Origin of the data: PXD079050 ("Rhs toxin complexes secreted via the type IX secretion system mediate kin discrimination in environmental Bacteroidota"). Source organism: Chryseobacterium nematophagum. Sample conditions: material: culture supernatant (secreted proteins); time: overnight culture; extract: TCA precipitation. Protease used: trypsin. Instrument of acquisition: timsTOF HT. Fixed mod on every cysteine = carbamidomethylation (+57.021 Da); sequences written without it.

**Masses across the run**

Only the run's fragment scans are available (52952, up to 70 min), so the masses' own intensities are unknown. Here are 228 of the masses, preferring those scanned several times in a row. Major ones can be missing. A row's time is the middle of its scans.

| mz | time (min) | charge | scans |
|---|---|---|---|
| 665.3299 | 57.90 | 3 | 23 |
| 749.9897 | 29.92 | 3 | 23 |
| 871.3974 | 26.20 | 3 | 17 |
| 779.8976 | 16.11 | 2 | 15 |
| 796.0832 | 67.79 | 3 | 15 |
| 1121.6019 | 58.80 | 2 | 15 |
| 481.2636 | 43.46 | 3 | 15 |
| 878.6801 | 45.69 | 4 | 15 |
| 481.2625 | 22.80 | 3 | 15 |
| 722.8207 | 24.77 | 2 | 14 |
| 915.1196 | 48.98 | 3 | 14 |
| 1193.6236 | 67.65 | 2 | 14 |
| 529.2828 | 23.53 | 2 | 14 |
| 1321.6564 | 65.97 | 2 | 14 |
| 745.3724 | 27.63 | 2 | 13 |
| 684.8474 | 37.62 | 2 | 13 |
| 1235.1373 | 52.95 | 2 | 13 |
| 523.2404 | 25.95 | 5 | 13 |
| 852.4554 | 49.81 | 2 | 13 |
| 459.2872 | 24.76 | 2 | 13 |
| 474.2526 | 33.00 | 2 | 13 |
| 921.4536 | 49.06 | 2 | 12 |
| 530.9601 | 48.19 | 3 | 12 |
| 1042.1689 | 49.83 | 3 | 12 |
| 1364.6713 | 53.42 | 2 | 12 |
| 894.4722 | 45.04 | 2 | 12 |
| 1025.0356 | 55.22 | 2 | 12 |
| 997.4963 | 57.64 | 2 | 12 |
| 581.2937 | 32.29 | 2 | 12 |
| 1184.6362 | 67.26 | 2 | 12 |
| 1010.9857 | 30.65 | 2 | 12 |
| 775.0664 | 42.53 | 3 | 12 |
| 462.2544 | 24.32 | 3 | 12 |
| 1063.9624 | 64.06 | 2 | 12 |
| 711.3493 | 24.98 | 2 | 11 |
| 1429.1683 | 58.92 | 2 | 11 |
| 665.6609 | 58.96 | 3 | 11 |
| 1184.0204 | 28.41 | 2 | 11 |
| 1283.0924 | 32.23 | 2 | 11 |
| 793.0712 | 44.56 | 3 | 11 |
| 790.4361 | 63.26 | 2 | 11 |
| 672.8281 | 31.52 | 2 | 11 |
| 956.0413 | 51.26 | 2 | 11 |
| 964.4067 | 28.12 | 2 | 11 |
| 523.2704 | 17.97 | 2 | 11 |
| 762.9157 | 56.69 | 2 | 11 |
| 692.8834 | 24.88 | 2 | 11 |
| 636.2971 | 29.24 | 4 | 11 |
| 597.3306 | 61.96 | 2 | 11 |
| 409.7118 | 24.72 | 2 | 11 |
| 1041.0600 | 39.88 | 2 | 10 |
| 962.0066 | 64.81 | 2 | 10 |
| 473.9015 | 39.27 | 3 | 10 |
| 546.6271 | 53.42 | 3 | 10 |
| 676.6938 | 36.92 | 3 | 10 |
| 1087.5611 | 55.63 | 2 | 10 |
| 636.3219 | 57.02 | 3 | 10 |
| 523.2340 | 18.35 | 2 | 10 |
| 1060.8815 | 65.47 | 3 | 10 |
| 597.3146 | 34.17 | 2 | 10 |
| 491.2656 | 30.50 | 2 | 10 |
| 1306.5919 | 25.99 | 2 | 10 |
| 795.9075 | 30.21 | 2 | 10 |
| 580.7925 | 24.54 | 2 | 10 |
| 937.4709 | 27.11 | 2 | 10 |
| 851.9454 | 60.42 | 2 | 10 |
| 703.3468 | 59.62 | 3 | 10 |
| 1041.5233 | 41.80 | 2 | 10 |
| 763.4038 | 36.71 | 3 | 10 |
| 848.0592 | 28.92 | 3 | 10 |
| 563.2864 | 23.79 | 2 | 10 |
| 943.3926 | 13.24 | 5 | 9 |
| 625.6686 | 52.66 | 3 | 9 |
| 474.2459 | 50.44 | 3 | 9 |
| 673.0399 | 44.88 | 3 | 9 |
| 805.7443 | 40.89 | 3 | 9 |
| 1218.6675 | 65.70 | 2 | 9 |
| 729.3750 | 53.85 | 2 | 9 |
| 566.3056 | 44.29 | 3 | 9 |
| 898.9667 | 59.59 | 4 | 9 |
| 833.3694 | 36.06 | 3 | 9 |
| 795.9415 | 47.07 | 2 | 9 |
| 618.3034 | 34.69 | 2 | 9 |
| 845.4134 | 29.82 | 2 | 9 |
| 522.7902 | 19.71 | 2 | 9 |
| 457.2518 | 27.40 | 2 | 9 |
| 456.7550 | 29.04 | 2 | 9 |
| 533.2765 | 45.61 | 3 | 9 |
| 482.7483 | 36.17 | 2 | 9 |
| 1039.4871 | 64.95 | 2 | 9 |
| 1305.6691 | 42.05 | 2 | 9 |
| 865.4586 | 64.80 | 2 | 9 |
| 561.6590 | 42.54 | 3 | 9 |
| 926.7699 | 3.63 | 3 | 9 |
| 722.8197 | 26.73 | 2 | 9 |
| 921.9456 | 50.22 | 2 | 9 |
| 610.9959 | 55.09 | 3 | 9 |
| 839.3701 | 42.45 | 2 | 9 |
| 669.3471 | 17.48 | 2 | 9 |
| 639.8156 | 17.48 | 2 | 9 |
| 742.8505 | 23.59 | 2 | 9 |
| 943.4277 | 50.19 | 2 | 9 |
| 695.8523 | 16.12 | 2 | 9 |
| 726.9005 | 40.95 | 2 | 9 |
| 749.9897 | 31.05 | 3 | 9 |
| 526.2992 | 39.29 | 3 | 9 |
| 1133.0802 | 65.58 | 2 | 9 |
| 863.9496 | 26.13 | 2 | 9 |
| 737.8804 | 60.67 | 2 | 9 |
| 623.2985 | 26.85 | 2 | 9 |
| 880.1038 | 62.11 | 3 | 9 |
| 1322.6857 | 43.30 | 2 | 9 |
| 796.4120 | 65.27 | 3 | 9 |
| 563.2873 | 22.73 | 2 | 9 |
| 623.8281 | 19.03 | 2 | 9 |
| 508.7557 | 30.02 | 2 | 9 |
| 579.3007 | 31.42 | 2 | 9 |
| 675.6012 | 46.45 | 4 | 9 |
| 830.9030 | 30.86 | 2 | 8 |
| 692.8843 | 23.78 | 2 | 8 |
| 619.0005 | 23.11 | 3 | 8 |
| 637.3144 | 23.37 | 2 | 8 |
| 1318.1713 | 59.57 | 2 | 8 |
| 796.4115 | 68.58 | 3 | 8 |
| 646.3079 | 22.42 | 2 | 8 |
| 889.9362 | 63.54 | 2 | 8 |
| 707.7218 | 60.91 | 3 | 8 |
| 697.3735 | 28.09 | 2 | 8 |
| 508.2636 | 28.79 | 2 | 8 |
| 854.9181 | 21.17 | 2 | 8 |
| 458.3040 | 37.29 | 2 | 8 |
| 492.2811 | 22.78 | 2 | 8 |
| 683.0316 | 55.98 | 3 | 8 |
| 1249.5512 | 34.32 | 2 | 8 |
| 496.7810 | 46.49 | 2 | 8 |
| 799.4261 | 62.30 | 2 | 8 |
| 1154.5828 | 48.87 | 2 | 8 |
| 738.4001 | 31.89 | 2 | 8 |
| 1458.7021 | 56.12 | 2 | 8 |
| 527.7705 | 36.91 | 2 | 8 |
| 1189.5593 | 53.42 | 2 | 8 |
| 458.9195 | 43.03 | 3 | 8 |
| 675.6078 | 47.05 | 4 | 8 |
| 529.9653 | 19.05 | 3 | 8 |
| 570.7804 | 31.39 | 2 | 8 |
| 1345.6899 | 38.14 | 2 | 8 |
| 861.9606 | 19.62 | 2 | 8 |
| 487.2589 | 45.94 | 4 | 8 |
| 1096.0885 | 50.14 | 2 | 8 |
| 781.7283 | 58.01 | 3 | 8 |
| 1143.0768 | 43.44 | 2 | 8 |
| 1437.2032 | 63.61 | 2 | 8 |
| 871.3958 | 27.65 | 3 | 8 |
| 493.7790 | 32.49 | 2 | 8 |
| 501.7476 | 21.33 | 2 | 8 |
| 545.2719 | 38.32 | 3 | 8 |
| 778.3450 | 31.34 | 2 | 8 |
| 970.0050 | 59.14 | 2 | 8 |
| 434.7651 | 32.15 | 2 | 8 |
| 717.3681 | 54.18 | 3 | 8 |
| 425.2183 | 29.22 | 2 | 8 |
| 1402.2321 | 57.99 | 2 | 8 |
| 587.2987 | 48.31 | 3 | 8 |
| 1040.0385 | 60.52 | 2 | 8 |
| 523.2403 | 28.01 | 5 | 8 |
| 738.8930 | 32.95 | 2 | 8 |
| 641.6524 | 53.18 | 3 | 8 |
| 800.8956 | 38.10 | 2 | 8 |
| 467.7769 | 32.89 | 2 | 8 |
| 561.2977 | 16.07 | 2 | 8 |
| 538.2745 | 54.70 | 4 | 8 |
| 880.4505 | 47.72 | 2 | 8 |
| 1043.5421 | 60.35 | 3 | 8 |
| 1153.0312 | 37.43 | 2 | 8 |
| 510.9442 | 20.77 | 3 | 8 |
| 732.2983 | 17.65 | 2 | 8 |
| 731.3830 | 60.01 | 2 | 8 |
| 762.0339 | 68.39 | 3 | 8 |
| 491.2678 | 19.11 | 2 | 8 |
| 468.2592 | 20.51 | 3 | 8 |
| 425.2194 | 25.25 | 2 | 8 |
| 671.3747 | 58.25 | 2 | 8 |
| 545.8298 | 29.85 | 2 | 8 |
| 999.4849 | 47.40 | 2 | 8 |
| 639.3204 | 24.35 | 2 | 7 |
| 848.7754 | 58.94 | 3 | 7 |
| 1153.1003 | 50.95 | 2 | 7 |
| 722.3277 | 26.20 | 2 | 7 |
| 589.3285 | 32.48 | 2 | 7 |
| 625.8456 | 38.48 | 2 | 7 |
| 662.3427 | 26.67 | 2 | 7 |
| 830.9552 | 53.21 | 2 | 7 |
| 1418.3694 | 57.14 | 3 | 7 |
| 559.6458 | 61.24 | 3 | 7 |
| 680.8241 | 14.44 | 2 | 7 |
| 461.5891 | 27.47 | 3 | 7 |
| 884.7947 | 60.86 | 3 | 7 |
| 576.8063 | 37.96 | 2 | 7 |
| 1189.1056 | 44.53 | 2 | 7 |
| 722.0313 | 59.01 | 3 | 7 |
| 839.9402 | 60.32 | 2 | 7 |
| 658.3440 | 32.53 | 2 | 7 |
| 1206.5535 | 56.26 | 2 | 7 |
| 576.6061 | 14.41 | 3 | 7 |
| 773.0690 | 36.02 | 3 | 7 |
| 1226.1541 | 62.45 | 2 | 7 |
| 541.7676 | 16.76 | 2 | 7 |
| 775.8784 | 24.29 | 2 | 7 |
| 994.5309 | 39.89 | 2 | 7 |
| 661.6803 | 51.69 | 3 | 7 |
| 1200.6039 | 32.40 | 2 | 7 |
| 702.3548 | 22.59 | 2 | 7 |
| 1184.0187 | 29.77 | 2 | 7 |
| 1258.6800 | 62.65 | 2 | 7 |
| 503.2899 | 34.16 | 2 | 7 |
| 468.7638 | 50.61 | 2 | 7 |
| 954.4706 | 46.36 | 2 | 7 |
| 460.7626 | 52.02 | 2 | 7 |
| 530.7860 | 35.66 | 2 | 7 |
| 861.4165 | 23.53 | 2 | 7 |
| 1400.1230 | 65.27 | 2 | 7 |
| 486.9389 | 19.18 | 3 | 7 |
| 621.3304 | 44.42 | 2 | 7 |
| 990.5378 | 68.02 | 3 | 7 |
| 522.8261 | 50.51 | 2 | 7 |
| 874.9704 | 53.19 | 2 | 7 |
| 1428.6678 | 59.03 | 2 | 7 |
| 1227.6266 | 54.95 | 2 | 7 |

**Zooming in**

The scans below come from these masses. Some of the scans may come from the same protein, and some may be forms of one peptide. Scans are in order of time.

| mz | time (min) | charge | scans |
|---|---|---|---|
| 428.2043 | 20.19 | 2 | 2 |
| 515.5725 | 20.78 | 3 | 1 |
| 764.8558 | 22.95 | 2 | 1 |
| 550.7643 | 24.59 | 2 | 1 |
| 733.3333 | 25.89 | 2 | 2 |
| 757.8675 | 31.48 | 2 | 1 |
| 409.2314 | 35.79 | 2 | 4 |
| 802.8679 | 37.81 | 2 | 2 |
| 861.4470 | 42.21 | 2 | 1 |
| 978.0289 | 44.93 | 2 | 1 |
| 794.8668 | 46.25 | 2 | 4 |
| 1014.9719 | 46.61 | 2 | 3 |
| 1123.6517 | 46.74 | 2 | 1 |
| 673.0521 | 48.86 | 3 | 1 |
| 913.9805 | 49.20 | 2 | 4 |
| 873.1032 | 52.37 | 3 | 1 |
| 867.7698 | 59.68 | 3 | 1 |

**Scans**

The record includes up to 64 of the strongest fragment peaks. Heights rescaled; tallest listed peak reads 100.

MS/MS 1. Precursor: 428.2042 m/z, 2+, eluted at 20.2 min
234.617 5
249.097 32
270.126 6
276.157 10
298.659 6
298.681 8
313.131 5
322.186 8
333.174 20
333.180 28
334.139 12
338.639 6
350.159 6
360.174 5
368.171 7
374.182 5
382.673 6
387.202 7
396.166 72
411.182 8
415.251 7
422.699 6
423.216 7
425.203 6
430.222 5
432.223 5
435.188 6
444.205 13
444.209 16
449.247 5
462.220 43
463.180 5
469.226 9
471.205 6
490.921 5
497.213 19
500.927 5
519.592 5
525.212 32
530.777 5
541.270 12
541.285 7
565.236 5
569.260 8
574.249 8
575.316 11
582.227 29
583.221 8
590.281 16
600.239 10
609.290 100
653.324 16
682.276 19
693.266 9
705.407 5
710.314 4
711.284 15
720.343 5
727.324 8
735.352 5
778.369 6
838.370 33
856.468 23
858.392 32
Peptide: no peptide assigned

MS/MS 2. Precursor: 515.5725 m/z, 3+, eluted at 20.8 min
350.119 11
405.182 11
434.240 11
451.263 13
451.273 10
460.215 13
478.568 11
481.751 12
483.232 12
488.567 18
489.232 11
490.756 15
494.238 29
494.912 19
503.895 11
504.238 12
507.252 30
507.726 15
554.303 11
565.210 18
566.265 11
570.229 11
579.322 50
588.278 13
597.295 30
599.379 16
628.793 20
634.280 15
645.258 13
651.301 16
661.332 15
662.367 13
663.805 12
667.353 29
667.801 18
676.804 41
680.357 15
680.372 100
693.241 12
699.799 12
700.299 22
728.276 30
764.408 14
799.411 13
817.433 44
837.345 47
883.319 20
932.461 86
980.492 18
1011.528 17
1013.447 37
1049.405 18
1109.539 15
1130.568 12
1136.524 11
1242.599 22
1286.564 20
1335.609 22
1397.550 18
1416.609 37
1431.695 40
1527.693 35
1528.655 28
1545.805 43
Peptide: KCM(ox)EYHTQYLR [99%]
From: Uncharacterized protein (D1632_12245, A0A3M7L6N4)
Peak identities:
350.119 11 unassigned
405.182 11 unassigned
434.240 11 y3-NH3
451.263 13 y3
451.273 10 unassigned
460.215 13 unassigned
478.568 11 unassigned
481.751 12 y7-H2O^2+
483.232 12 unassigned
488.567 18 unassigned
489.232 11 unassigned
490.756 15 y7^2+
494.238 29 precursor-CH4SO^3+
494.912 19 unassigned
503.895 11 unassigned
504.238 12 unassigned
507.252 30 unassigned
507.726 15 unassigned
554.303 11 unassigned
565.210 18 b4
566.265 11 unassigned
570.229 11 unassigned
579.322 50 y4
588.278 13 unassigned
597.295 30 unassigned
599.379 16 unassigned
628.793 20 y9^2+
634.280 15 unassigned
645.258 13 unassigned
651.301 16 unassigned
661.332 15 unassigned
662.367 13 y5-H2O
663.805 12 unassigned
667.353 29 unassigned
667.801 18 unassigned
676.804 41 b10-H2O^2+
680.357 15 unassigned
680.372 100 y5
693.241 12 unassigned
699.799 12 y10-H2O^2+
700.299 22 y10-NH3^2+
728.276 30 b5
764.408 14 unassigned
799.411 13 y6-H2O
817.433 44 y6
837.345 47 unassigned
883.319 20 unassigned
932.461 86 unassigned
980.492 18 y7
1011.528 17 unassigned
1013.447 37 unassigned
1049.405 18 unassigned
1109.539 15 y8
1130.568 12 unassigned
1136.524 11 unassigned
1242.599 22 unassigned
1286.564 20 unassigned
1335.609 22 unassigned
1397.550 18 unassigned
1416.609 37 y10
1431.695 40 unassigned
1527.693 35 unassigned
1528.655 28 unassigned
1545.805 43 unassigned

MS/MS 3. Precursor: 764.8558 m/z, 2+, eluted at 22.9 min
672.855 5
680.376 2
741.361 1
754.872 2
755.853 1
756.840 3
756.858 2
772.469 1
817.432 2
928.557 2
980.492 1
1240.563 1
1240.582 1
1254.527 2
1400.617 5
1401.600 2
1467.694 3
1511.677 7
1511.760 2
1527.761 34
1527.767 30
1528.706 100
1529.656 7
Relative to scan 2, this peptide measures about 16.00 Da lighter. The peaks in common include scan 2's y5, y6 and y7. Moved by the same mass: scan 2's y10 to 1400.62.
Peptide: KCMEYHTQYLR [90%]
From: Uncharacterized protein (D1632_12245, A0A3M7L6N4)
Peak identities:
672.855 5 unassigned
680.376 2 y5
741.361 1 unassigned
754.872 2 unassigned
755.853 1 precursor-H2O^2+
756.840 3 unassigned
756.858 2 unassigned
772.469 1 unassigned
817.432 2 y6
928.557 2 unassigned
980.492 1 y7
1240.563 1 unassigned
1240.582 1 y9
1254.527 2 unassigned
1400.617 5 y10
1401.600 2 unassigned
1467.694 3 unassigned
1511.677 7 unassigned
1511.760 2 unassigned
1527.761 34 unassigned
1527.767 30 unassigned
1528.706 100 precursor
1529.656 7 unassigned

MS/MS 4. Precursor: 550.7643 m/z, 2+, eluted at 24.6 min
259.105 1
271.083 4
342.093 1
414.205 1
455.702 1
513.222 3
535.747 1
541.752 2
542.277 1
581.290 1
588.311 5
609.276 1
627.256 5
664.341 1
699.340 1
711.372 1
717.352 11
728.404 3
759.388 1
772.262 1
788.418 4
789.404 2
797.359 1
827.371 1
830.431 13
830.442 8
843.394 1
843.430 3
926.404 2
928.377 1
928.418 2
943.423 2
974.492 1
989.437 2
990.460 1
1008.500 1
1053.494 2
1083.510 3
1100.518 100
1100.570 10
Peptide: not identified

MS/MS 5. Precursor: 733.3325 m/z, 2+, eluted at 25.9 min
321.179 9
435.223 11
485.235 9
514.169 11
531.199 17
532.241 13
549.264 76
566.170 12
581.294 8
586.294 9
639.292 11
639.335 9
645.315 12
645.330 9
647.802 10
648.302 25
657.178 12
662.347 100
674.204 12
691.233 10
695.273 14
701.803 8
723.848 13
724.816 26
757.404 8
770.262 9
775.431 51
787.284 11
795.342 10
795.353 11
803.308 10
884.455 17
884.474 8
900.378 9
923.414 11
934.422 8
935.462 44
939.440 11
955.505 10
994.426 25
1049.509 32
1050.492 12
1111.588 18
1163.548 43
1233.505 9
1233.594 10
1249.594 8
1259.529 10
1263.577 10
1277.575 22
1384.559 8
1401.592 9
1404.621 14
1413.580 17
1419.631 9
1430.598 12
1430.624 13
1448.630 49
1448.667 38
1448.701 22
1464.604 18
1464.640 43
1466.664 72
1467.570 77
Peptide: GNMNNCILNNSSK [99%]
From: Uncharacterized protein (D1632_12245, A0A3M7L6N4)
Peak identities:
321.179 9 y3
435.223 11 y4
485.235 9 unassigned
514.169 11 b5-NH3
531.199 17 b5
532.241 13 y5-NH3
549.264 76 y5
566.170 12 unassigned
581.294 8 unassigned
586.294 9 unassigned
639.292 11 y11-NH3^2+
639.335 9 unassigned
645.315 12 y6-NH3
645.330 9 unassigned
647.802 10 y11^2+
648.302 25 unassigned
657.178 12 unassigned
662.347 100 y6
674.204 12 b6-NH3
691.233 10 b6
695.273 14 unassigned
701.803 8 unassigned
723.848 13 unassigned
724.816 26 precursor-NH3^2+
757.404 8 unassigned
770.262 9 unassigned
775.431 51 y7
787.284 11 b7-NH3
795.342 10 unassigned
795.353 11 unassigned
803.308 10 unassigned
884.455 17 unassigned
884.474 8 unassigned
900.378 9 b8-NH3
923.414 11 unassigned
934.422 8 unassigned
935.462 44 y8
939.440 11 unassigned
955.505 10 unassigned
994.426 25 unassigned
1049.509 32 y9
1050.492 12 unassigned
1111.588 18 unassigned
1163.548 43 y10
1233.505 9 unassigned
1233.594 10 unassigned
1249.594 8 unassigned
1259.529 10 unassigned
1263.577 10 unassigned
1277.575 22 y11-NH3
1384.559 8 unassigned
1401.592 9 unassigned
1404.621 14 unassigned
1413.580 17 unassigned
1419.631 9 unassigned
1430.598 12 unassigned
1430.624 13 unassigned
1448.630 49 unassigned
1448.667 38 unassigned
1448.701 22 unassigned
1464.604 18 unassigned
1464.640 43 unassigned
1466.664 72 unassigned
1467.570 77 unassigned

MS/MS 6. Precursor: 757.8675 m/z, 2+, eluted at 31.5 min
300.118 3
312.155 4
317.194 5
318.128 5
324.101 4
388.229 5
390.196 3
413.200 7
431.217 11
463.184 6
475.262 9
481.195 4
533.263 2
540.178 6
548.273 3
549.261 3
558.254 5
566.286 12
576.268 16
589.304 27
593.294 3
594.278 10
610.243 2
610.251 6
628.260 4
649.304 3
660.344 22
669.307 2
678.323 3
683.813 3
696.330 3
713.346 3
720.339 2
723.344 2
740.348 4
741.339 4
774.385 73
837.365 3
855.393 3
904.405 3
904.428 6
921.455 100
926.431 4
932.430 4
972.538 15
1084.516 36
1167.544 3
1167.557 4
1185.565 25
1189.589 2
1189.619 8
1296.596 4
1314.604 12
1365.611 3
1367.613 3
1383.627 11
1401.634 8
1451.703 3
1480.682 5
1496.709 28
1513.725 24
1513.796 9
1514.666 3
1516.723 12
Peptide: LSETYFNANSAAAR [99%]
From: Uncharacterized protein (D1632_12245, A0A3M7L6N4)
Peak identities:
300.118 3 internal SET-H2O
312.155 4 b3-H2O
317.194 5 y3
318.128 5 internal SET
324.101 4 unassigned
388.229 5 y4
390.196 3 unassigned
413.200 7 b4-H2O
431.217 11 b4
463.184 6 unassigned
475.262 9 y5
481.195 4 internal SETY
533.263 2 unassigned
540.178 6 unassigned
548.273 3 unassigned
549.261 3 unassigned
558.254 5 unassigned
566.286 12 a5
576.268 16 b5-H2O
589.304 27 y6
593.294 3 y11^2+
594.278 10 b5
610.243 2 unassigned
610.251 6 unassigned
628.260 4 unassigned
649.304 3 y12-NH3^2+
660.344 22 y7
669.307 2 unassigned
678.323 3 unassigned
683.813 3 unassigned
696.330 3 unassigned
713.346 3 a6
720.339 2 unassigned
723.344 2 b6-H2O
740.348 4 unassigned
741.339 4 b6
774.385 73 y8
837.365 3 b7-H2O
855.393 3 b7
904.405 3 unassigned
904.428 6 y9-NH3
921.455 100 y9
926.431 4 b8
932.430 4 unassigned
972.538 15 unassigned
1084.516 36 y10
1167.544 3 unassigned
1167.557 4 y11-H2O
1185.565 25 y11
1189.589 2 unassigned
1189.619 8 unassigned
1296.596 4 y12-H2O
1314.604 12 y12
1365.611 3 unassigned
1367.613 3 unassigned
1383.627 11 y13-H2O
1401.634 8 y13
1451.703 3 unassigned
1480.682 5 unassigned
1496.709 28 unassigned
1513.725 24 unassigned
1513.796 9 unassigned
1514.666 3 unassigned
1516.723 12 unassigned

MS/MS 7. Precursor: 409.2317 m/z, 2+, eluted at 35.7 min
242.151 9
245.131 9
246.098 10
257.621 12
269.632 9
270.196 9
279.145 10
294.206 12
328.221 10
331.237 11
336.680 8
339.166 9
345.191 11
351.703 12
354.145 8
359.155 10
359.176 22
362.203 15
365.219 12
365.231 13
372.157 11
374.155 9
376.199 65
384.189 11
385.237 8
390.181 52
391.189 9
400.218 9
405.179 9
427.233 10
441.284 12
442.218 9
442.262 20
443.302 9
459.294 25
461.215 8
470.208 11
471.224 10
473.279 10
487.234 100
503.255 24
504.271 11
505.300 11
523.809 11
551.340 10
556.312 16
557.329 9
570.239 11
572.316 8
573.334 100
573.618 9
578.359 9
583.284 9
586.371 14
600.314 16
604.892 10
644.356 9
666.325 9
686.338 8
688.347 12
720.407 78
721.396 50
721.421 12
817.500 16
Peptide: PFNQLAK [98%]
From: Uncharacterized protein (D1632_12245, A0A3M7L6N4)
Peak identities:
242.151 9 unassigned
245.131 9 b2
246.098 10 unassigned
257.621 12 unassigned
269.632 9 unassigned
270.196 9 unassigned
279.145 10 unassigned
294.206 12 unassigned
328.221 10 unassigned
331.237 11 y3
336.680 8 unassigned
339.166 9 unassigned
345.191 11 unassigned
351.703 12 unassigned
354.145 8 unassigned
359.155 10 unassigned
359.176 22 b3
362.203 15 unassigned
365.219 12 unassigned
365.231 13 unassigned
372.157 11 unassigned
374.155 9 unassigned
376.199 65 unassigned
384.189 11 unassigned
385.237 8 unassigned
390.181 52 internal FNQ
391.189 9 unassigned
400.218 9 unassigned
405.179 9 unassigned
427.233 10 internal NQLA
441.284 12 y4-H2O
442.218 9 unassigned
442.262 20 y4-NH3
443.302 9 unassigned
459.294 25 y4
461.215 8 unassigned
470.208 11 b4-NH3
471.224 10 unassigned
473.279 10 unassigned
487.234 100 b4
503.255 24 unassigned
504.271 11 unassigned
505.300 11 unassigned
523.809 11 unassigned
551.340 10 unassigned
556.312 16 y5-NH3
557.329 9 unassigned
570.239 11 unassigned
572.316 8 unassigned
573.334 100 y5
573.618 9 unassigned
578.359 9 unassigned
583.284 9 b5-NH3
586.371 14 unassigned
600.314 16 b5
604.892 10 unassigned
644.356 9 unassigned
666.325 9 unassigned
686.338 8 unassigned
688.347 12 unassigned
720.407 78 y6
721.396 50 unassigned
721.421 12 unassigned
817.500 16 unassigned

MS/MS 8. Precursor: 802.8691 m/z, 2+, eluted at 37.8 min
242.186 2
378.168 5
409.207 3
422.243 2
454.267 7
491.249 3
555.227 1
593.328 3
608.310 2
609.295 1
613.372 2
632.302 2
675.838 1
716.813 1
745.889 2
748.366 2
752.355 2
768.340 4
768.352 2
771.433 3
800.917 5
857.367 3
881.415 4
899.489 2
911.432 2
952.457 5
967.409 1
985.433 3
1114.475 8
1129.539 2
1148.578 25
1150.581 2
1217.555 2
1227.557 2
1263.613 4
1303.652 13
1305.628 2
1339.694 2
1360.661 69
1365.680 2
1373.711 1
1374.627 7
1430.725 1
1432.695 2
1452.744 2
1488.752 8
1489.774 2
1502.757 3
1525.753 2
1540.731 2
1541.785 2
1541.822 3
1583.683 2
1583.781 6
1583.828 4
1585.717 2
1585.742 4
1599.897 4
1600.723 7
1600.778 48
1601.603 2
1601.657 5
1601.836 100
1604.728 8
Peptide: TEFLEQTM(ox)AEDFK [90%]
From: Uncharacterized protein (D1632_12245, A0A3M7L6N4)
Peak identities:
242.186 2 unassigned
378.168 5 b3
409.207 3 y3
422.243 2 unassigned
454.267 7 unassigned
491.249 3 b4
555.227 1 unassigned
593.328 3 unassigned
608.310 2 unassigned
609.295 1 y5
613.372 2 unassigned
632.302 2 unassigned
675.838 1 unassigned
716.813 1 unassigned
745.889 2 unassigned
748.366 2 b6
752.355 2 unassigned
768.340 4 unassigned
768.352 2 unassigned
771.433 3 unassigned
800.917 5 unassigned
857.367 3 y7
881.415 4 unassigned
899.489 2 unassigned
911.432 2 unassigned
952.457 5 unassigned
967.409 1 y8-H2O
985.433 3 y8
1114.475 8 y9
1129.539 2 unassigned
1148.578 25 unassigned
1150.581 2 unassigned
1217.555 2 unassigned
1227.557 2 y10
1263.613 4 unassigned
1303.652 13 unassigned
1305.628 2 unassigned
1339.694 2 unassigned
1360.661 69 unassigned
1365.680 2 unassigned
1373.711 1 unassigned
1374.627 7 y11
1430.725 1 unassigned
1432.695 2 unassigned
1452.744 2 unassigned
1488.752 8 unassigned
1489.774 2 unassigned
1502.757 3 unassigned
1525.753 2 unassigned
1540.731 2 unassigned
1541.785 2 unassigned
1541.822 3 unassigned
1583.683 2 unassigned
1583.781 6 unassigned
1583.828 4 unassigned
1585.717 2 unassigned
1585.742 4 unassigned
1599.897 4 unassigned
1600.723 7 unassigned
1600.778 48 unassigned
1601.603 2 unassigned
1601.657 5 unassigned
1601.836 100 unassigned
1604.728 8 precursor

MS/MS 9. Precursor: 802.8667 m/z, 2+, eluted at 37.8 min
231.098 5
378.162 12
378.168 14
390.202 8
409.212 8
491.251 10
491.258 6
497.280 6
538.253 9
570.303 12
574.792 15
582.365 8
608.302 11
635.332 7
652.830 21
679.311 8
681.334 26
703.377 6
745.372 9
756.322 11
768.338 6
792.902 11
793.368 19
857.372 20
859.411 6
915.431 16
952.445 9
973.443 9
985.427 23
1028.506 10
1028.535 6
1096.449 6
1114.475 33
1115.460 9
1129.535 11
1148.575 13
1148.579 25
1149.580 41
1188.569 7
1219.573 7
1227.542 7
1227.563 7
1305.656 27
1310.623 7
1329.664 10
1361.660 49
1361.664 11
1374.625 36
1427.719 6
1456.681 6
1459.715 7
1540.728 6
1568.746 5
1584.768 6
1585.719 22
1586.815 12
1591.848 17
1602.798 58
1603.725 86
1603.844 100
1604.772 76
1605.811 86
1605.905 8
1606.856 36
Same precursor as scan 8 and at about the same time. Recurring here: that scan's b3, b4, y3, y7, y8, y9, y10 and y11.
Peptide: TEFLEQTM(ox)AEDFK [99%]
From: Uncharacterized protein (D1632_12245, A0A3M7L6N4)
Peak identities:
231.098 5 b2
378.162 12 unassigned
378.168 14 b3
390.202 8 unassigned
409.212 8 y3
491.251 10 b4
491.258 6 unassigned
497.280 6 unassigned
538.253 9 y4
570.303 12 unassigned
574.792 15 unassigned
582.365 8 unassigned
608.302 11 unassigned
635.332 7 unassigned
652.830 21 unassigned
679.311 8 y11-NH3^2+
681.334 26 unassigned
703.377 6 unassigned
745.372 9 unassigned
756.322 11 y6
768.338 6 unassigned
792.902 11 unassigned
793.368 19 unassigned
857.372 20 y7
859.411 6 unassigned
915.431 16 unassigned
952.445 9 unassigned
973.443 9 unassigned
985.427 23 y8
1028.506 10 unassigned
1028.535 6 unassigned
1096.449 6 y9-H2O
1114.475 33 y9
1115.460 9 unassigned
1129.535 11 unassigned
1148.575 13 unassigned
1148.579 25 unassigned
1149.580 41 unassigned
1188.569 7 unassigned
1219.573 7 unassigned
1227.542 7 unassigned
1227.563 7 y10
1305.656 27 unassigned
1310.623 7 y11-CH4SO
1329.664 10 unassigned
1361.660 49 unassigned
1361.664 11 unassigned
1374.625 36 y11
1427.719 6 unassigned
1456.681 6 unassigned
1459.715 7 unassigned
1540.728 6 unassigned
1568.746 5 unassigned
1584.768 6 unassigned
1585.719 22 unassigned
1586.815 12 unassigned
1591.848 17 unassigned
1602.798 58 unassigned
1603.725 86 unassigned
1603.844 100 unassigned
1604.772 76 unassigned
1605.811 86 unassigned
1605.905 8 unassigned
1606.856 36 unassigned

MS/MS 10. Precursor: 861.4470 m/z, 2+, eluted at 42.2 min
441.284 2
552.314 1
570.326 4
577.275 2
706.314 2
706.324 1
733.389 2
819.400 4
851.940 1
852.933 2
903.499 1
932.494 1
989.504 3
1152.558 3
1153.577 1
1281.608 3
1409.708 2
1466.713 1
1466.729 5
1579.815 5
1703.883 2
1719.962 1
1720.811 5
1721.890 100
Peptide: AALGKEYGILESEWR [99%]
From: Uncharacterized protein (D1632_12245, A0A3M7L6N4)
Peak identities:
441.284 2 b5
552.314 1 b6-H2O
570.326 4 b6
577.275 2 y4
706.314 2 y5
706.324 1 unassigned
733.389 2 b7
819.400 4 y6
851.940 1 unassigned
852.933 2 precursor-NH3^2+
903.499 1 b9
932.494 1 y7
989.504 3 y8
1152.558 3 y9
1153.577 1 unassigned
1281.608 3 y10
1409.708 2 y11
1466.713 1 unassigned
1466.729 5 y12
1579.815 5 y13
1703.883 2 unassigned
1719.962 1 unassigned
1720.811 5 unassigned
1721.890 100 precursor

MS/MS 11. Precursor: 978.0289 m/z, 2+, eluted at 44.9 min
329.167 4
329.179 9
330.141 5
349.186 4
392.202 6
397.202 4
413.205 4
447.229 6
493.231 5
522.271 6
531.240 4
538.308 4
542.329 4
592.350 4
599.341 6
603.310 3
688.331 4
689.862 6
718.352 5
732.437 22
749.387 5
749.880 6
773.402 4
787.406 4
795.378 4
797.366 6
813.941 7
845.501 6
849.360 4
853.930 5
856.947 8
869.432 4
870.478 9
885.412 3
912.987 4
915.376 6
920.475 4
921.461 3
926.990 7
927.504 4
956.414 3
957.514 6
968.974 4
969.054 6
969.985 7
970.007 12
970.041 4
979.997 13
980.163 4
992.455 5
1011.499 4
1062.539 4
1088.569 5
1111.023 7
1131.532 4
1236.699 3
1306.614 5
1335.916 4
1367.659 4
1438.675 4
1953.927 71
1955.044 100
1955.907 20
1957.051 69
Peptide: NTLINYNNYITNLTRK [90%]
From: Uncharacterized protein (D1632_12245, A0A3M7L6N4)
Peak identities:
329.167 4 unassigned
329.179 9 b3
330.141 5 unassigned
349.186 4 unassigned
392.202 6 unassigned
397.202 4 unassigned
413.205 4 unassigned
447.229 6 unassigned
493.231 5 unassigned
522.271 6 unassigned
531.240 4 unassigned
538.308 4 b5-H2O
542.329 4 unassigned
592.350 4 unassigned
599.341 6 unassigned
603.310 3 unassigned
688.331 4 unassigned
689.862 6 unassigned
718.352 5 unassigned
732.437 22 y6
749.387 5 unassigned
749.880 6 unassigned
773.402 4 unassigned
787.406 4 unassigned
795.378 4 unassigned
797.366 6 unassigned
813.941 7 y13^2+
845.501 6 unassigned
849.360 4 unassigned
853.930 5 unassigned
856.947 8 unassigned
869.432 4 unassigned
870.478 9 y14^2+
885.412 3 unassigned
912.987 4 unassigned
915.376 6 unassigned
920.475 4 unassigned
921.461 3 unassigned
926.990 7 unassigned
927.504 4 unassigned
956.414 3 unassigned
957.514 6 unassigned
968.974 4 unassigned
969.054 6 unassigned
969.985 7 unassigned
970.007 12 unassigned
970.041 4 unassigned
979.997 13 unassigned
980.163 4 unassigned
992.455 5 unassigned
1011.499 4 unassigned
1062.539 4 unassigned
1088.569 5 unassigned
1111.023 7 unassigned
1131.532 4 unassigned
1236.699 3 unassigned
1306.614 5 unassigned
1335.916 4 unassigned
1367.659 4 unassigned
1438.675 4 b12
1953.927 71 unassigned
1955.044 100 precursor
1955.907 20 unassigned
1957.051 69 unassigned

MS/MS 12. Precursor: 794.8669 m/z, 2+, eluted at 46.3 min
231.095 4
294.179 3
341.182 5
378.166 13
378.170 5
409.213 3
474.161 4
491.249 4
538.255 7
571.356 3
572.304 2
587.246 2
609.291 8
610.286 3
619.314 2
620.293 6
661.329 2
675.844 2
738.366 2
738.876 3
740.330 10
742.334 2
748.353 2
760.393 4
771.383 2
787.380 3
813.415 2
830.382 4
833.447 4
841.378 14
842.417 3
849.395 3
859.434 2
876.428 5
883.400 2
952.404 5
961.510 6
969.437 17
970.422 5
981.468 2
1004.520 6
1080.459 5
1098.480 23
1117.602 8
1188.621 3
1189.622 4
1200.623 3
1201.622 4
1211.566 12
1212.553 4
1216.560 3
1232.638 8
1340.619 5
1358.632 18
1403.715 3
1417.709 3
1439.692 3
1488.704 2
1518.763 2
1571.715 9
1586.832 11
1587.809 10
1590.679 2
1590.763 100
Against scan 9, the neutral mass is about 16.00 Da lighter. Recurring here: scan 9's b2, b3, b4, y3 and y4. Shifted by that mass: scan 9's y6 to 740.33, y7 to 841.38, y8 to 969.44, y9 to 1098.48, y10 to 1211.57.
Peptide: TEFLEQTMAEDFK [99%]
From: Uncharacterized protein (D1632_12245, A0A3M7L6N4)
Peak identities:
231.095 4 b2
294.179 3 y2
341.182 5 unassigned
378.166 13 b3
378.170 5 unassigned
409.213 3 y3
474.161 4 unassigned
491.249 4 b4
538.255 7 y4
571.356 3 unassigned
572.304 2 unassigned
587.246 2 unassigned
609.291 8 y5
610.286 3 unassigned
619.314 2 unassigned
620.293 6 b5
661.329 2 unassigned
675.844 2 unassigned
738.366 2 unassigned
738.876 3 unassigned
740.330 10 y6
742.334 2 unassigned
748.353 2 b6
760.393 4 unassigned
771.383 2 unassigned
787.380 3 unassigned
813.415 2 unassigned
830.382 4 unassigned
833.447 4 unassigned
841.378 14 y7
842.417 3 unassigned
849.395 3 b7
859.434 2 unassigned
876.428 5 unassigned
883.400 2 unassigned
952.404 5 y8-NH3
961.510 6 unassigned
969.437 17 y8
970.422 5 unassigned
981.468 2 unassigned
1004.520 6 unassigned
1080.459 5 y9-H2O
1098.480 23 y9
1117.602 8 unassigned
1188.621 3 unassigned
1189.622 4 unassigned
1200.623 3 unassigned
1201.622 4 unassigned
1211.566 12 y10
1212.553 4 unassigned
1216.560 3 unassigned
1232.638 8 unassigned
1340.619 5 y11-H2O
1358.632 18 y11
1403.715 3 unassigned
1417.709 3 unassigned
1439.692 3 unassigned
1488.704 2 unassigned
1518.763 2 unassigned
1571.715 9 unassigned
1586.832 11 unassigned
1587.809 10 unassigned
1590.679 2 unassigned
1590.763 100 unassigned

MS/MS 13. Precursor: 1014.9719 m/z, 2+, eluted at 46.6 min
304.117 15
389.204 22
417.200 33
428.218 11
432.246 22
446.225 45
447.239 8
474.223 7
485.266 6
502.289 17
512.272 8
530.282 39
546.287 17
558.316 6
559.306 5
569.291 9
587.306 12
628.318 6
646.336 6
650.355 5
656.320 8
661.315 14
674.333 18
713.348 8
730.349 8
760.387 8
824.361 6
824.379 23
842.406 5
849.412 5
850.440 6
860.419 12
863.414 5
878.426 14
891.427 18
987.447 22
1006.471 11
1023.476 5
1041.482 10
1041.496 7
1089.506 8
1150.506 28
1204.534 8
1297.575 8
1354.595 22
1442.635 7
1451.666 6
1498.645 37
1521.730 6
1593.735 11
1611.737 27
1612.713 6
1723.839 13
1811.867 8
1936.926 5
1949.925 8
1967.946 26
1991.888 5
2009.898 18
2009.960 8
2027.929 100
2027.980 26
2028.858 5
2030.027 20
Peptide: TSDILGSGFYYYDNPTSK as its M+1 isotope [90%]
From: Uncharacterized protein (D1632_01880, A0A3M7LDC3)
Peak identities:
304.117 15 b3
389.204 22 a4
417.200 33 b4
428.218 11 unassigned
432.246 22 y4
446.225 45 unassigned
447.239 8 unassigned
474.223 7 unassigned
485.266 6 unassigned
502.289 17 a5
512.272 8 b5-H2O
530.282 39 b5
546.287 17 y5
558.316 6 unassigned
559.306 5 a6
569.291 9 b6-H2O
587.306 12 b6
628.318 6 unassigned
646.336 6 a7
650.355 5 unassigned
656.320 8 b7-H2O
661.315 14 y6
674.333 18 b7
713.348 8 b8-H2O
730.349 8 unassigned
760.387 8 unassigned
824.361 6 unassigned
824.379 23 y7
842.406 5 unassigned
849.412 5 unassigned
850.440 6 unassigned
860.419 12 b9-H2O
863.414 5 unassigned
878.426 14 b9
891.427 18 unassigned
987.447 22 y8
1006.471 11 unassigned
1023.476 5 b10-H2O
1041.482 10 unassigned
1041.496 7 b10
1089.506 8 unassigned
1150.506 28 y9
1204.534 8 unassigned
1297.575 8 y10
1354.595 22 y11
1442.635 7 unassigned
1451.666 6 unassigned
1498.645 37 y13
1521.730 6 unassigned
1593.735 11 y14-H2O
1611.737 27 y14
1612.713 6 unassigned
1723.839 13 unassigned
1811.867 8 unassigned
1936.926 5 unassigned
1949.925 8 unassigned
1967.946 26 unassigned
1991.888 5 unassigned
2009.898 18 unassigned
2009.960 8 unassigned
2027.929 100 precursor
2027.980 26 unassigned
2028.858 5 unassigned
2030.027 20 unassigned

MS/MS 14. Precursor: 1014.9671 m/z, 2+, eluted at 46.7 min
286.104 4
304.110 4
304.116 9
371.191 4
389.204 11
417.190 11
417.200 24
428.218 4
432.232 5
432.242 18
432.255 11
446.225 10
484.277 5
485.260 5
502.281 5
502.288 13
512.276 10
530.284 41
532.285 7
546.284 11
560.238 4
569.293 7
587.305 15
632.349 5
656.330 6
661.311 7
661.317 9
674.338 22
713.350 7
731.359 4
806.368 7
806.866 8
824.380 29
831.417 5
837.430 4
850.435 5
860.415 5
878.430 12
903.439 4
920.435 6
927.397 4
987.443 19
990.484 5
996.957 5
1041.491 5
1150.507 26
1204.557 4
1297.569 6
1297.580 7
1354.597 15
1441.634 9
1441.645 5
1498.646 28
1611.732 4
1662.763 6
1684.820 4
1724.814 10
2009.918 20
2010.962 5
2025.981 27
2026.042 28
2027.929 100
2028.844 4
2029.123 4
Peptide: TSDILGSGFYYYDNPTSK as its M+1 isotope [90%]
From: Uncharacterized protein (D1632_01880, A0A3M7LDC3)
Peak identities:
286.104 4 b3-H2O
304.110 4 unassigned
304.116 9 b3
371.191 4 unassigned
389.204 11 a4
417.190 11 unassigned
417.200 24 b4
428.218 4 unassigned
432.232 5 unassigned
432.242 18 y4
432.255 11 unassigned
446.225 10 unassigned
484.277 5 unassigned
485.260 5 unassigned
502.281 5 unassigned
502.288 13 a5
512.276 10 b5-H2O
530.284 41 b5
532.285 7 unassigned
546.284 11 y5
560.238 4 unassigned
569.293 7 b6-H2O
587.305 15 b6
632.349 5 unassigned
656.330 6 b7-H2O
661.311 7 unassigned
661.317 9 y6
674.338 22 b7
713.350 7 b8-H2O
731.359 4 b8
806.368 7 y14^2+
806.866 8 y14^2+ isotope
824.380 29 y7
831.417 5 unassigned
837.430 4 unassigned
850.435 5 a9
860.415 5 b9-H2O
878.430 12 b9
903.439 4 unassigned
920.435 6 y16^2+
927.397 4 unassigned
987.443 19 y8
990.484 5 unassigned
996.957 5 unassigned
1041.491 5 b10
1150.507 26 y9
1204.557 4 b11
1297.569 6 y10
1297.580 7 unassigned
1354.597 15 y11
1441.634 9 y12
1441.645 5 unassigned
1498.646 28 y13
1611.732 4 y14
1662.763 6 unassigned
1684.820 4 unassigned
1724.814 10 y15
2009.918 20 unassigned
2010.962 5 unassigned
2025.981 27 unassigned
2026.042 28 unassigned
2027.929 100 precursor
2028.844 4 unassigned
2029.123 4 unassigned

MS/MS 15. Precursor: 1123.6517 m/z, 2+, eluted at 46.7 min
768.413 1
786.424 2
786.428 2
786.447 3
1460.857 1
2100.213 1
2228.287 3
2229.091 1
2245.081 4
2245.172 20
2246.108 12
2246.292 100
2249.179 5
Peptide: TKIENTVPLVVQHLQNIATK [60%] or anything else [40%]
From: Uncharacterized protein (D1632_12245, A0A3M7L6N4), if the peptide is right
Peak identities:
768.413 1 b7-H2O
786.424 2 unassigned
786.428 2 b7
786.447 3 unassigned
1460.857 1 y13
2100.213 1 b19
2228.287 3 unassigned
2229.091 1 unassigned
2245.081 4 unassigned
2245.172 20 unassigned
2246.108 12 unassigned
2246.292 100 precursor
2249.179 5 unassigned

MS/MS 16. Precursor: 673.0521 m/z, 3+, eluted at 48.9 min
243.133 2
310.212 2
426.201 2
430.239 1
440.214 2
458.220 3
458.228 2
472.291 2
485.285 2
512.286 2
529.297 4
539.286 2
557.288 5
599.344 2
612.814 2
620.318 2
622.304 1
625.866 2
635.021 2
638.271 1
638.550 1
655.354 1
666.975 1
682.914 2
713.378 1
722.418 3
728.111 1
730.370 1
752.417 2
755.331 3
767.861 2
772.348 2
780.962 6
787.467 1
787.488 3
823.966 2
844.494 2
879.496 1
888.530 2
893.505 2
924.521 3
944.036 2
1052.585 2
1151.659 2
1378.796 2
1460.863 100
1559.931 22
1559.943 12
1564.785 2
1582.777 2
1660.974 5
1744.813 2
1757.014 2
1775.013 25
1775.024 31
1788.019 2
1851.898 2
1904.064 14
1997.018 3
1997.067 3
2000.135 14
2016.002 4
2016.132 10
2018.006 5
Peptide: IENTVPLVVQHLQNIATK [99%]
From: Uncharacterized protein (D1632_12245, A0A3M7L6N4)
Peak identities:
243.133 2 b2
310.212 2 internal VPL
426.201 2 unassigned
430.239 1 unassigned
440.214 2 b4-H2O
458.220 3 unassigned
458.228 2 b4
472.291 2 unassigned
485.285 2 unassigned
512.286 2 unassigned
529.297 4 y5-NH3
539.286 2 b5-H2O
557.288 5 b5
599.344 2 unassigned
612.814 2 unassigned
620.318 2 unassigned
622.304 1 unassigned
625.866 2 y11^2+
635.021 2 unassigned
638.271 1 unassigned
638.550 1 unassigned
655.354 1 unassigned
666.975 1 unassigned
682.914 2 unassigned
713.378 1 unassigned
722.418 3 y13-NH3^2+
728.111 1 unassigned
730.370 1 unassigned
752.417 2 unassigned
755.331 3 unassigned
767.861 2 unassigned
772.348 2 unassigned
780.962 6 unassigned
787.467 1 y7
787.488 3 unassigned
823.966 2 unassigned
844.494 2 unassigned
879.496 1 y16-NH3^2+
888.530 2 unassigned
893.505 2 unassigned
924.521 3 y8
944.036 2 unassigned
1052.585 2 y9
1151.659 2 y10
1378.796 2 unassigned
1460.863 100 y13
1559.931 22 y14
1559.943 12 unassigned
1564.785 2 unassigned
1582.777 2 unassigned
1660.974 5 y15
1744.813 2 unassigned
1757.014 2 y16-H2O
1775.013 25 y16
1775.024 31 unassigned
1788.019 2 unassigned
1851.898 2 unassigned
1904.064 14 y17
1997.018 3 unassigned
1997.067 3 unassigned
2000.135 14 unassigned
2016.002 4 unassigned
2016.132 10 unassigned
2018.006 5 unassigned

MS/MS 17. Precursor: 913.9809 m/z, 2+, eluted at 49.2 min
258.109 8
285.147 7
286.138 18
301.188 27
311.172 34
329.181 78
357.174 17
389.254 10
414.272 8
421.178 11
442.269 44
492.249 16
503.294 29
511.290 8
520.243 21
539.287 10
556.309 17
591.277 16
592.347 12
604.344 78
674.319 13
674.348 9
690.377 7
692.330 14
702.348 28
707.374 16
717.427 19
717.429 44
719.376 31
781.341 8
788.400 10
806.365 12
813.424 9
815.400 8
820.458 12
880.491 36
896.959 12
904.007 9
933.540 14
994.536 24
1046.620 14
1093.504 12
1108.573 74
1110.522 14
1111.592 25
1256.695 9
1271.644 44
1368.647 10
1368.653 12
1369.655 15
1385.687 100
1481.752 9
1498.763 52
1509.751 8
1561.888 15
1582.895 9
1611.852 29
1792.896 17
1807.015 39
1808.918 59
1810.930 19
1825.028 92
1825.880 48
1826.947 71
Peptide: NTLINYNNYITNLTR [99%]
From: Uncharacterized protein (D1632_12245, A0A3M7L6N4)
Peak identities:
258.109 8 unassigned
285.147 7 unassigned
286.138 18 unassigned
301.188 27 a3
311.172 34 b3-H2O
329.181 78 b3
357.174 17 unassigned
389.254 10 y3
414.272 8 a4
421.178 11 unassigned
442.269 44 b4
492.249 16 internal NYIT
503.294 29 y4
511.290 8 unassigned
520.243 21 unassigned
539.287 10 b5-NH3
556.309 17 b5
591.277 16 unassigned
592.347 12 unassigned
604.344 78 y5
674.319 13 unassigned
674.348 9 unassigned
690.377 7 unassigned
692.330 14 unassigned
702.348 28 b6-NH3
707.374 16 unassigned
717.427 19 y6
717.429 44 unassigned
719.376 31 b6
781.341 8 unassigned
788.400 10 unassigned
806.365 12 unassigned
813.424 9 unassigned
815.400 8 b7-H2O
820.458 12 unassigned
880.491 36 y7
896.959 12 unassigned
904.007 9 unassigned
933.540 14 unassigned
994.536 24 y8
1046.620 14 unassigned
1093.504 12 b9-NH3
1108.573 74 y9
1110.522 14 b9
1111.592 25 unassigned
1256.695 9 unassigned
1271.644 44 y10
1368.647 10 unassigned
1368.653 12 y11-NH3
1369.655 15 y11-NH3 isotope
1385.687 100 y11
1481.752 9 y12-NH3
1498.763 52 y12
1509.751 8 unassigned
1561.888 15 unassigned
1582.895 9 unassigned
1611.852 29 y13
1792.896 17 unassigned
1807.015 39 unassigned
1808.918 59 unassigned
1810.930 19 unassigned
1825.028 92 unassigned
1825.880 48 unassigned
1826.947 71 precursor

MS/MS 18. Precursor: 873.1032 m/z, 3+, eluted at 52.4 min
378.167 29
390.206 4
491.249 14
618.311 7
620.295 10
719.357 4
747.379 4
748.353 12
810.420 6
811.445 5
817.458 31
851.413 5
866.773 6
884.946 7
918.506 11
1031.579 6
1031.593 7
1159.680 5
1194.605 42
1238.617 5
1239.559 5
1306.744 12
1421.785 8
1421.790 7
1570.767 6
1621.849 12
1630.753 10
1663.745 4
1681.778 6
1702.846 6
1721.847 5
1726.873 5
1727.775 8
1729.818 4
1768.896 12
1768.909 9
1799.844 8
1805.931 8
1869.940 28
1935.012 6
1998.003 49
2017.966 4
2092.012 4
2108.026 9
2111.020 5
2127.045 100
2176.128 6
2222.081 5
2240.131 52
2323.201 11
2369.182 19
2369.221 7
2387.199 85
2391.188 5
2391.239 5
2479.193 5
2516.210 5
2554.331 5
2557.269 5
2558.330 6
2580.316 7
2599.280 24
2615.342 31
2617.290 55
Against scan 8, this peptide measures about 1012.56 Da heavier. Recurring here: that scan's b3, b4 and b6. Moved by the same mass: scan 8's y3 to 1421.79 (y12 here), y5 to 1621.85 (y14 here), y7 to 1869.94 (y16 here), y8 to 1998.00 (y17 here), y9 to 2127.05 (y18 here).
Peptide: TEFLEQTM(ox)AEDFKLTPFNQLAK [99%]
From: Uncharacterized protein (D1632_12245, A0A3M7L6N4)
Peak identities:
378.167 29 b3
390.206 4 internal EFL
491.249 14 b4
618.311 7 unassigned
620.295 10 b5
719.357 4 unassigned
747.379 4 y19^3+
748.353 12 b6
810.420 6 unassigned
811.445 5 y14^2+
817.458 31 y7
851.413 5 unassigned
866.773 6 unassigned
884.946 7 y15^2+
918.506 11 y8
1031.579 6 unassigned
1031.593 7 y9
1159.680 5 y10
1194.605 42 unassigned
1238.617 5 unassigned
1239.559 5 unassigned
1306.744 12 y11
1421.785 8 y12
1421.790 7 unassigned
1570.767 6 unassigned
1621.849 12 y14
1630.753 10 unassigned
1663.745 4 unassigned
1681.778 6 b14-H2O
1702.846 6 unassigned
1721.847 5 unassigned
1726.873 5 unassigned
1727.775 8 unassigned
1729.818 4 unassigned
1768.896 12 y15
1768.909 9 unassigned
1799.844 8 unassigned
1805.931 8 unassigned
1869.940 28 y16
1935.012 6 unassigned
1998.003 49 y17
2017.966 4 unassigned
2092.012 4 unassigned
2108.026 9 unassigned
2111.020 5 unassigned
2127.045 100 y18
2176.128 6 y19-CH4SO
2222.081 5 unassigned
2240.131 52 y19
2323.201 11 y20-CH4SO
2369.182 19 y20-H2O
2369.221 7 unassigned
2387.199 85 y20
2391.188 5 unassigned
2391.239 5 unassigned
2479.193 5 unassigned
2516.210 5 y21
2554.331 5 unassigned
2557.269 5 unassigned
2558.330 6 unassigned
2580.316 7 unassigned
2599.280 24 unassigned
2615.342 31 unassigned
2617.290 55 precursor

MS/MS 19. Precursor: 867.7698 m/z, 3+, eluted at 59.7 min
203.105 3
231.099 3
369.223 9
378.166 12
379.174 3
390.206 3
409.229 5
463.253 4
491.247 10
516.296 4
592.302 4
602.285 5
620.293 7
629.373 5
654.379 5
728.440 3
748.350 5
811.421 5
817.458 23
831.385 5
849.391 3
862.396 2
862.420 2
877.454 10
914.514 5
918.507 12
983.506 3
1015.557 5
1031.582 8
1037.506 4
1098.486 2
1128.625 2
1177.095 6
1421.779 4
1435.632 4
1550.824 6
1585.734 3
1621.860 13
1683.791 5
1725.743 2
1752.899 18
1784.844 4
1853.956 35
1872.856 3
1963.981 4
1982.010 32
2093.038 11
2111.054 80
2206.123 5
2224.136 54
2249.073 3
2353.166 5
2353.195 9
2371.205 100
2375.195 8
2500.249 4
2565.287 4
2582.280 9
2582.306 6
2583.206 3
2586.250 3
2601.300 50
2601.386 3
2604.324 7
Compared with scan 18, the neutral mass is about 16.00 Da lighter. Recurring here: scan 18's b4, b5, b6, y7, y8, y9, y12 and y14. Shifted by that mass: scan 18's y15 to 1752.90, y16 to 1853.96, y17 to 1982.01, y18 to 2111.05, y19 to 2224.14.
Peptide: TEFLEQTMAEDFKLTPFNQLAK [99%]
From: Uncharacterized protein (D1632_12245, A0A3M7L6N4)
Peak identities:
203.105 3 a2
231.099 3 b2
369.223 9 unassigned
378.166 12 b3
379.174 3 unassigned
390.206 3 unassigned
409.229 5 y7^2+
463.253 4 a4
491.247 10 b4
516.296 4 y9^2+
592.302 4 a5
602.285 5 b5-H2O
620.293 7 b5
629.373 5 unassigned
654.379 5 unassigned
728.440 3 unassigned
748.350 5 b6
811.421 5 unassigned
817.458 23 y7
831.385 5 b7-H2O
849.391 3 b7
862.396 2 unassigned
862.420 2 unassigned
877.454 10 unassigned
914.514 5 unassigned
918.507 12 y8
983.506 3 unassigned
1015.557 5 unassigned
1031.582 8 y9
1037.506 4 unassigned
1098.486 2 unassigned
1128.625 2 unassigned
1177.095 6 y20-H2O^2+
1421.779 4 y12
1435.632 4 unassigned
1550.824 6 y13
1585.734 3 unassigned
1621.860 13 y14
1683.791 5 b14
1725.743 2 unassigned
1752.899 18 y15
1784.844 4 b15
1853.956 35 y16
1872.856 3 unassigned
1963.981 4 y17-H2O
1982.010 32 y17
2093.038 11 y18-H2O
2111.054 80 y18
2206.123 5 y19-H2O
2224.136 54 y19
2249.073 3 unassigned
2353.166 5 unassigned
2353.195 9 y20-H2O
2371.205 100 y20
2375.195 8 unassigned
2500.249 4 y21
2565.287 4 unassigned
2582.280 9 unassigned
2582.306 6 unassigned
2583.206 3 unassigned
2586.250 3 unassigned
2601.300 50 precursor
2601.386 3 unassigned
2604.324 7 unassigned

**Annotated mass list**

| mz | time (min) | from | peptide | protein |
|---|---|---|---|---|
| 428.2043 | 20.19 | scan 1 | unlabelled | - |
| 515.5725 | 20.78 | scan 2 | KCM(ox)EYHTQYLR | Uncharacterized protein (A0A3M7L6N4) |
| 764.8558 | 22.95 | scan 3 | KCMEYHTQYLR | Uncharacterized protein (A0A3M7L6N4) |
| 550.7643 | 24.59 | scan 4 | unlabelled | - |
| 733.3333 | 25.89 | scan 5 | GNMNNCILNNSSK | Uncharacterized protein (A0A3M7L6N4) |
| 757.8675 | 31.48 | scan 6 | LSETYFNANSAAAR | Uncharacterized protein (A0A3M7L6N4) |
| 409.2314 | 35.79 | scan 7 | PFNQLAK | Uncharacterized protein (A0A3M7L6N4) |
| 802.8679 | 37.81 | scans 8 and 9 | TEFLEQTM(ox)AEDFK | Uncharacterized protein (A0A3M7L6N4) |
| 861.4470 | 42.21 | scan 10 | AALGKEYGILESEWR | Uncharacterized protein (A0A3M7L6N4) |
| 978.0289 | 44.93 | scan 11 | NTLINYNNYITNLTRK | Uncharacterized protein (A0A3M7L6N4) |
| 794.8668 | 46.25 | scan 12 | TEFLEQTMAEDFK | Uncharacterized protein (A0A3M7L6N4) |
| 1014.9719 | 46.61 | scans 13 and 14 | TSDILGSGFYYYDNPTSK as its M+1 isotope | Uncharacterized protein (A0A3M7LDC3) |
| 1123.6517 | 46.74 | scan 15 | TKIENTVPLVVQHLQNIATK (uncertain) | Uncharacterized protein (A0A3M7L6N4), if the peptide is right |
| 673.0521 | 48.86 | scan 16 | IENTVPLVVQHLQNIATK | Uncharacterized protein (A0A3M7L6N4) |
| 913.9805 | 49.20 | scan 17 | NTLINYNNYITNLTR | Uncharacterized protein (A0A3M7L6N4) |
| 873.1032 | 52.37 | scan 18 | TEFLEQTM(ox)AEDFKLTPFNQLAK | Uncharacterized protein (A0A3M7L6N4) |
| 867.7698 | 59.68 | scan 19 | TEFLEQTMAEDFKLTPFNQLAK | Uncharacterized protein (A0A3M7L6N4) |

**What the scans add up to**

- Scans 2, 3, 5, 6, 7, 8, 9, 10, 11, 12, 16, 17, 18 and 19: 10 peptides of Uncharacterized protein (D1632_12245, A0A3M7L6N4). These scans cover residues 40-57, 69-83, 87-99, 103-129, 152-165 and 172-193 of its 193 residues. Scan 15 may belong here too.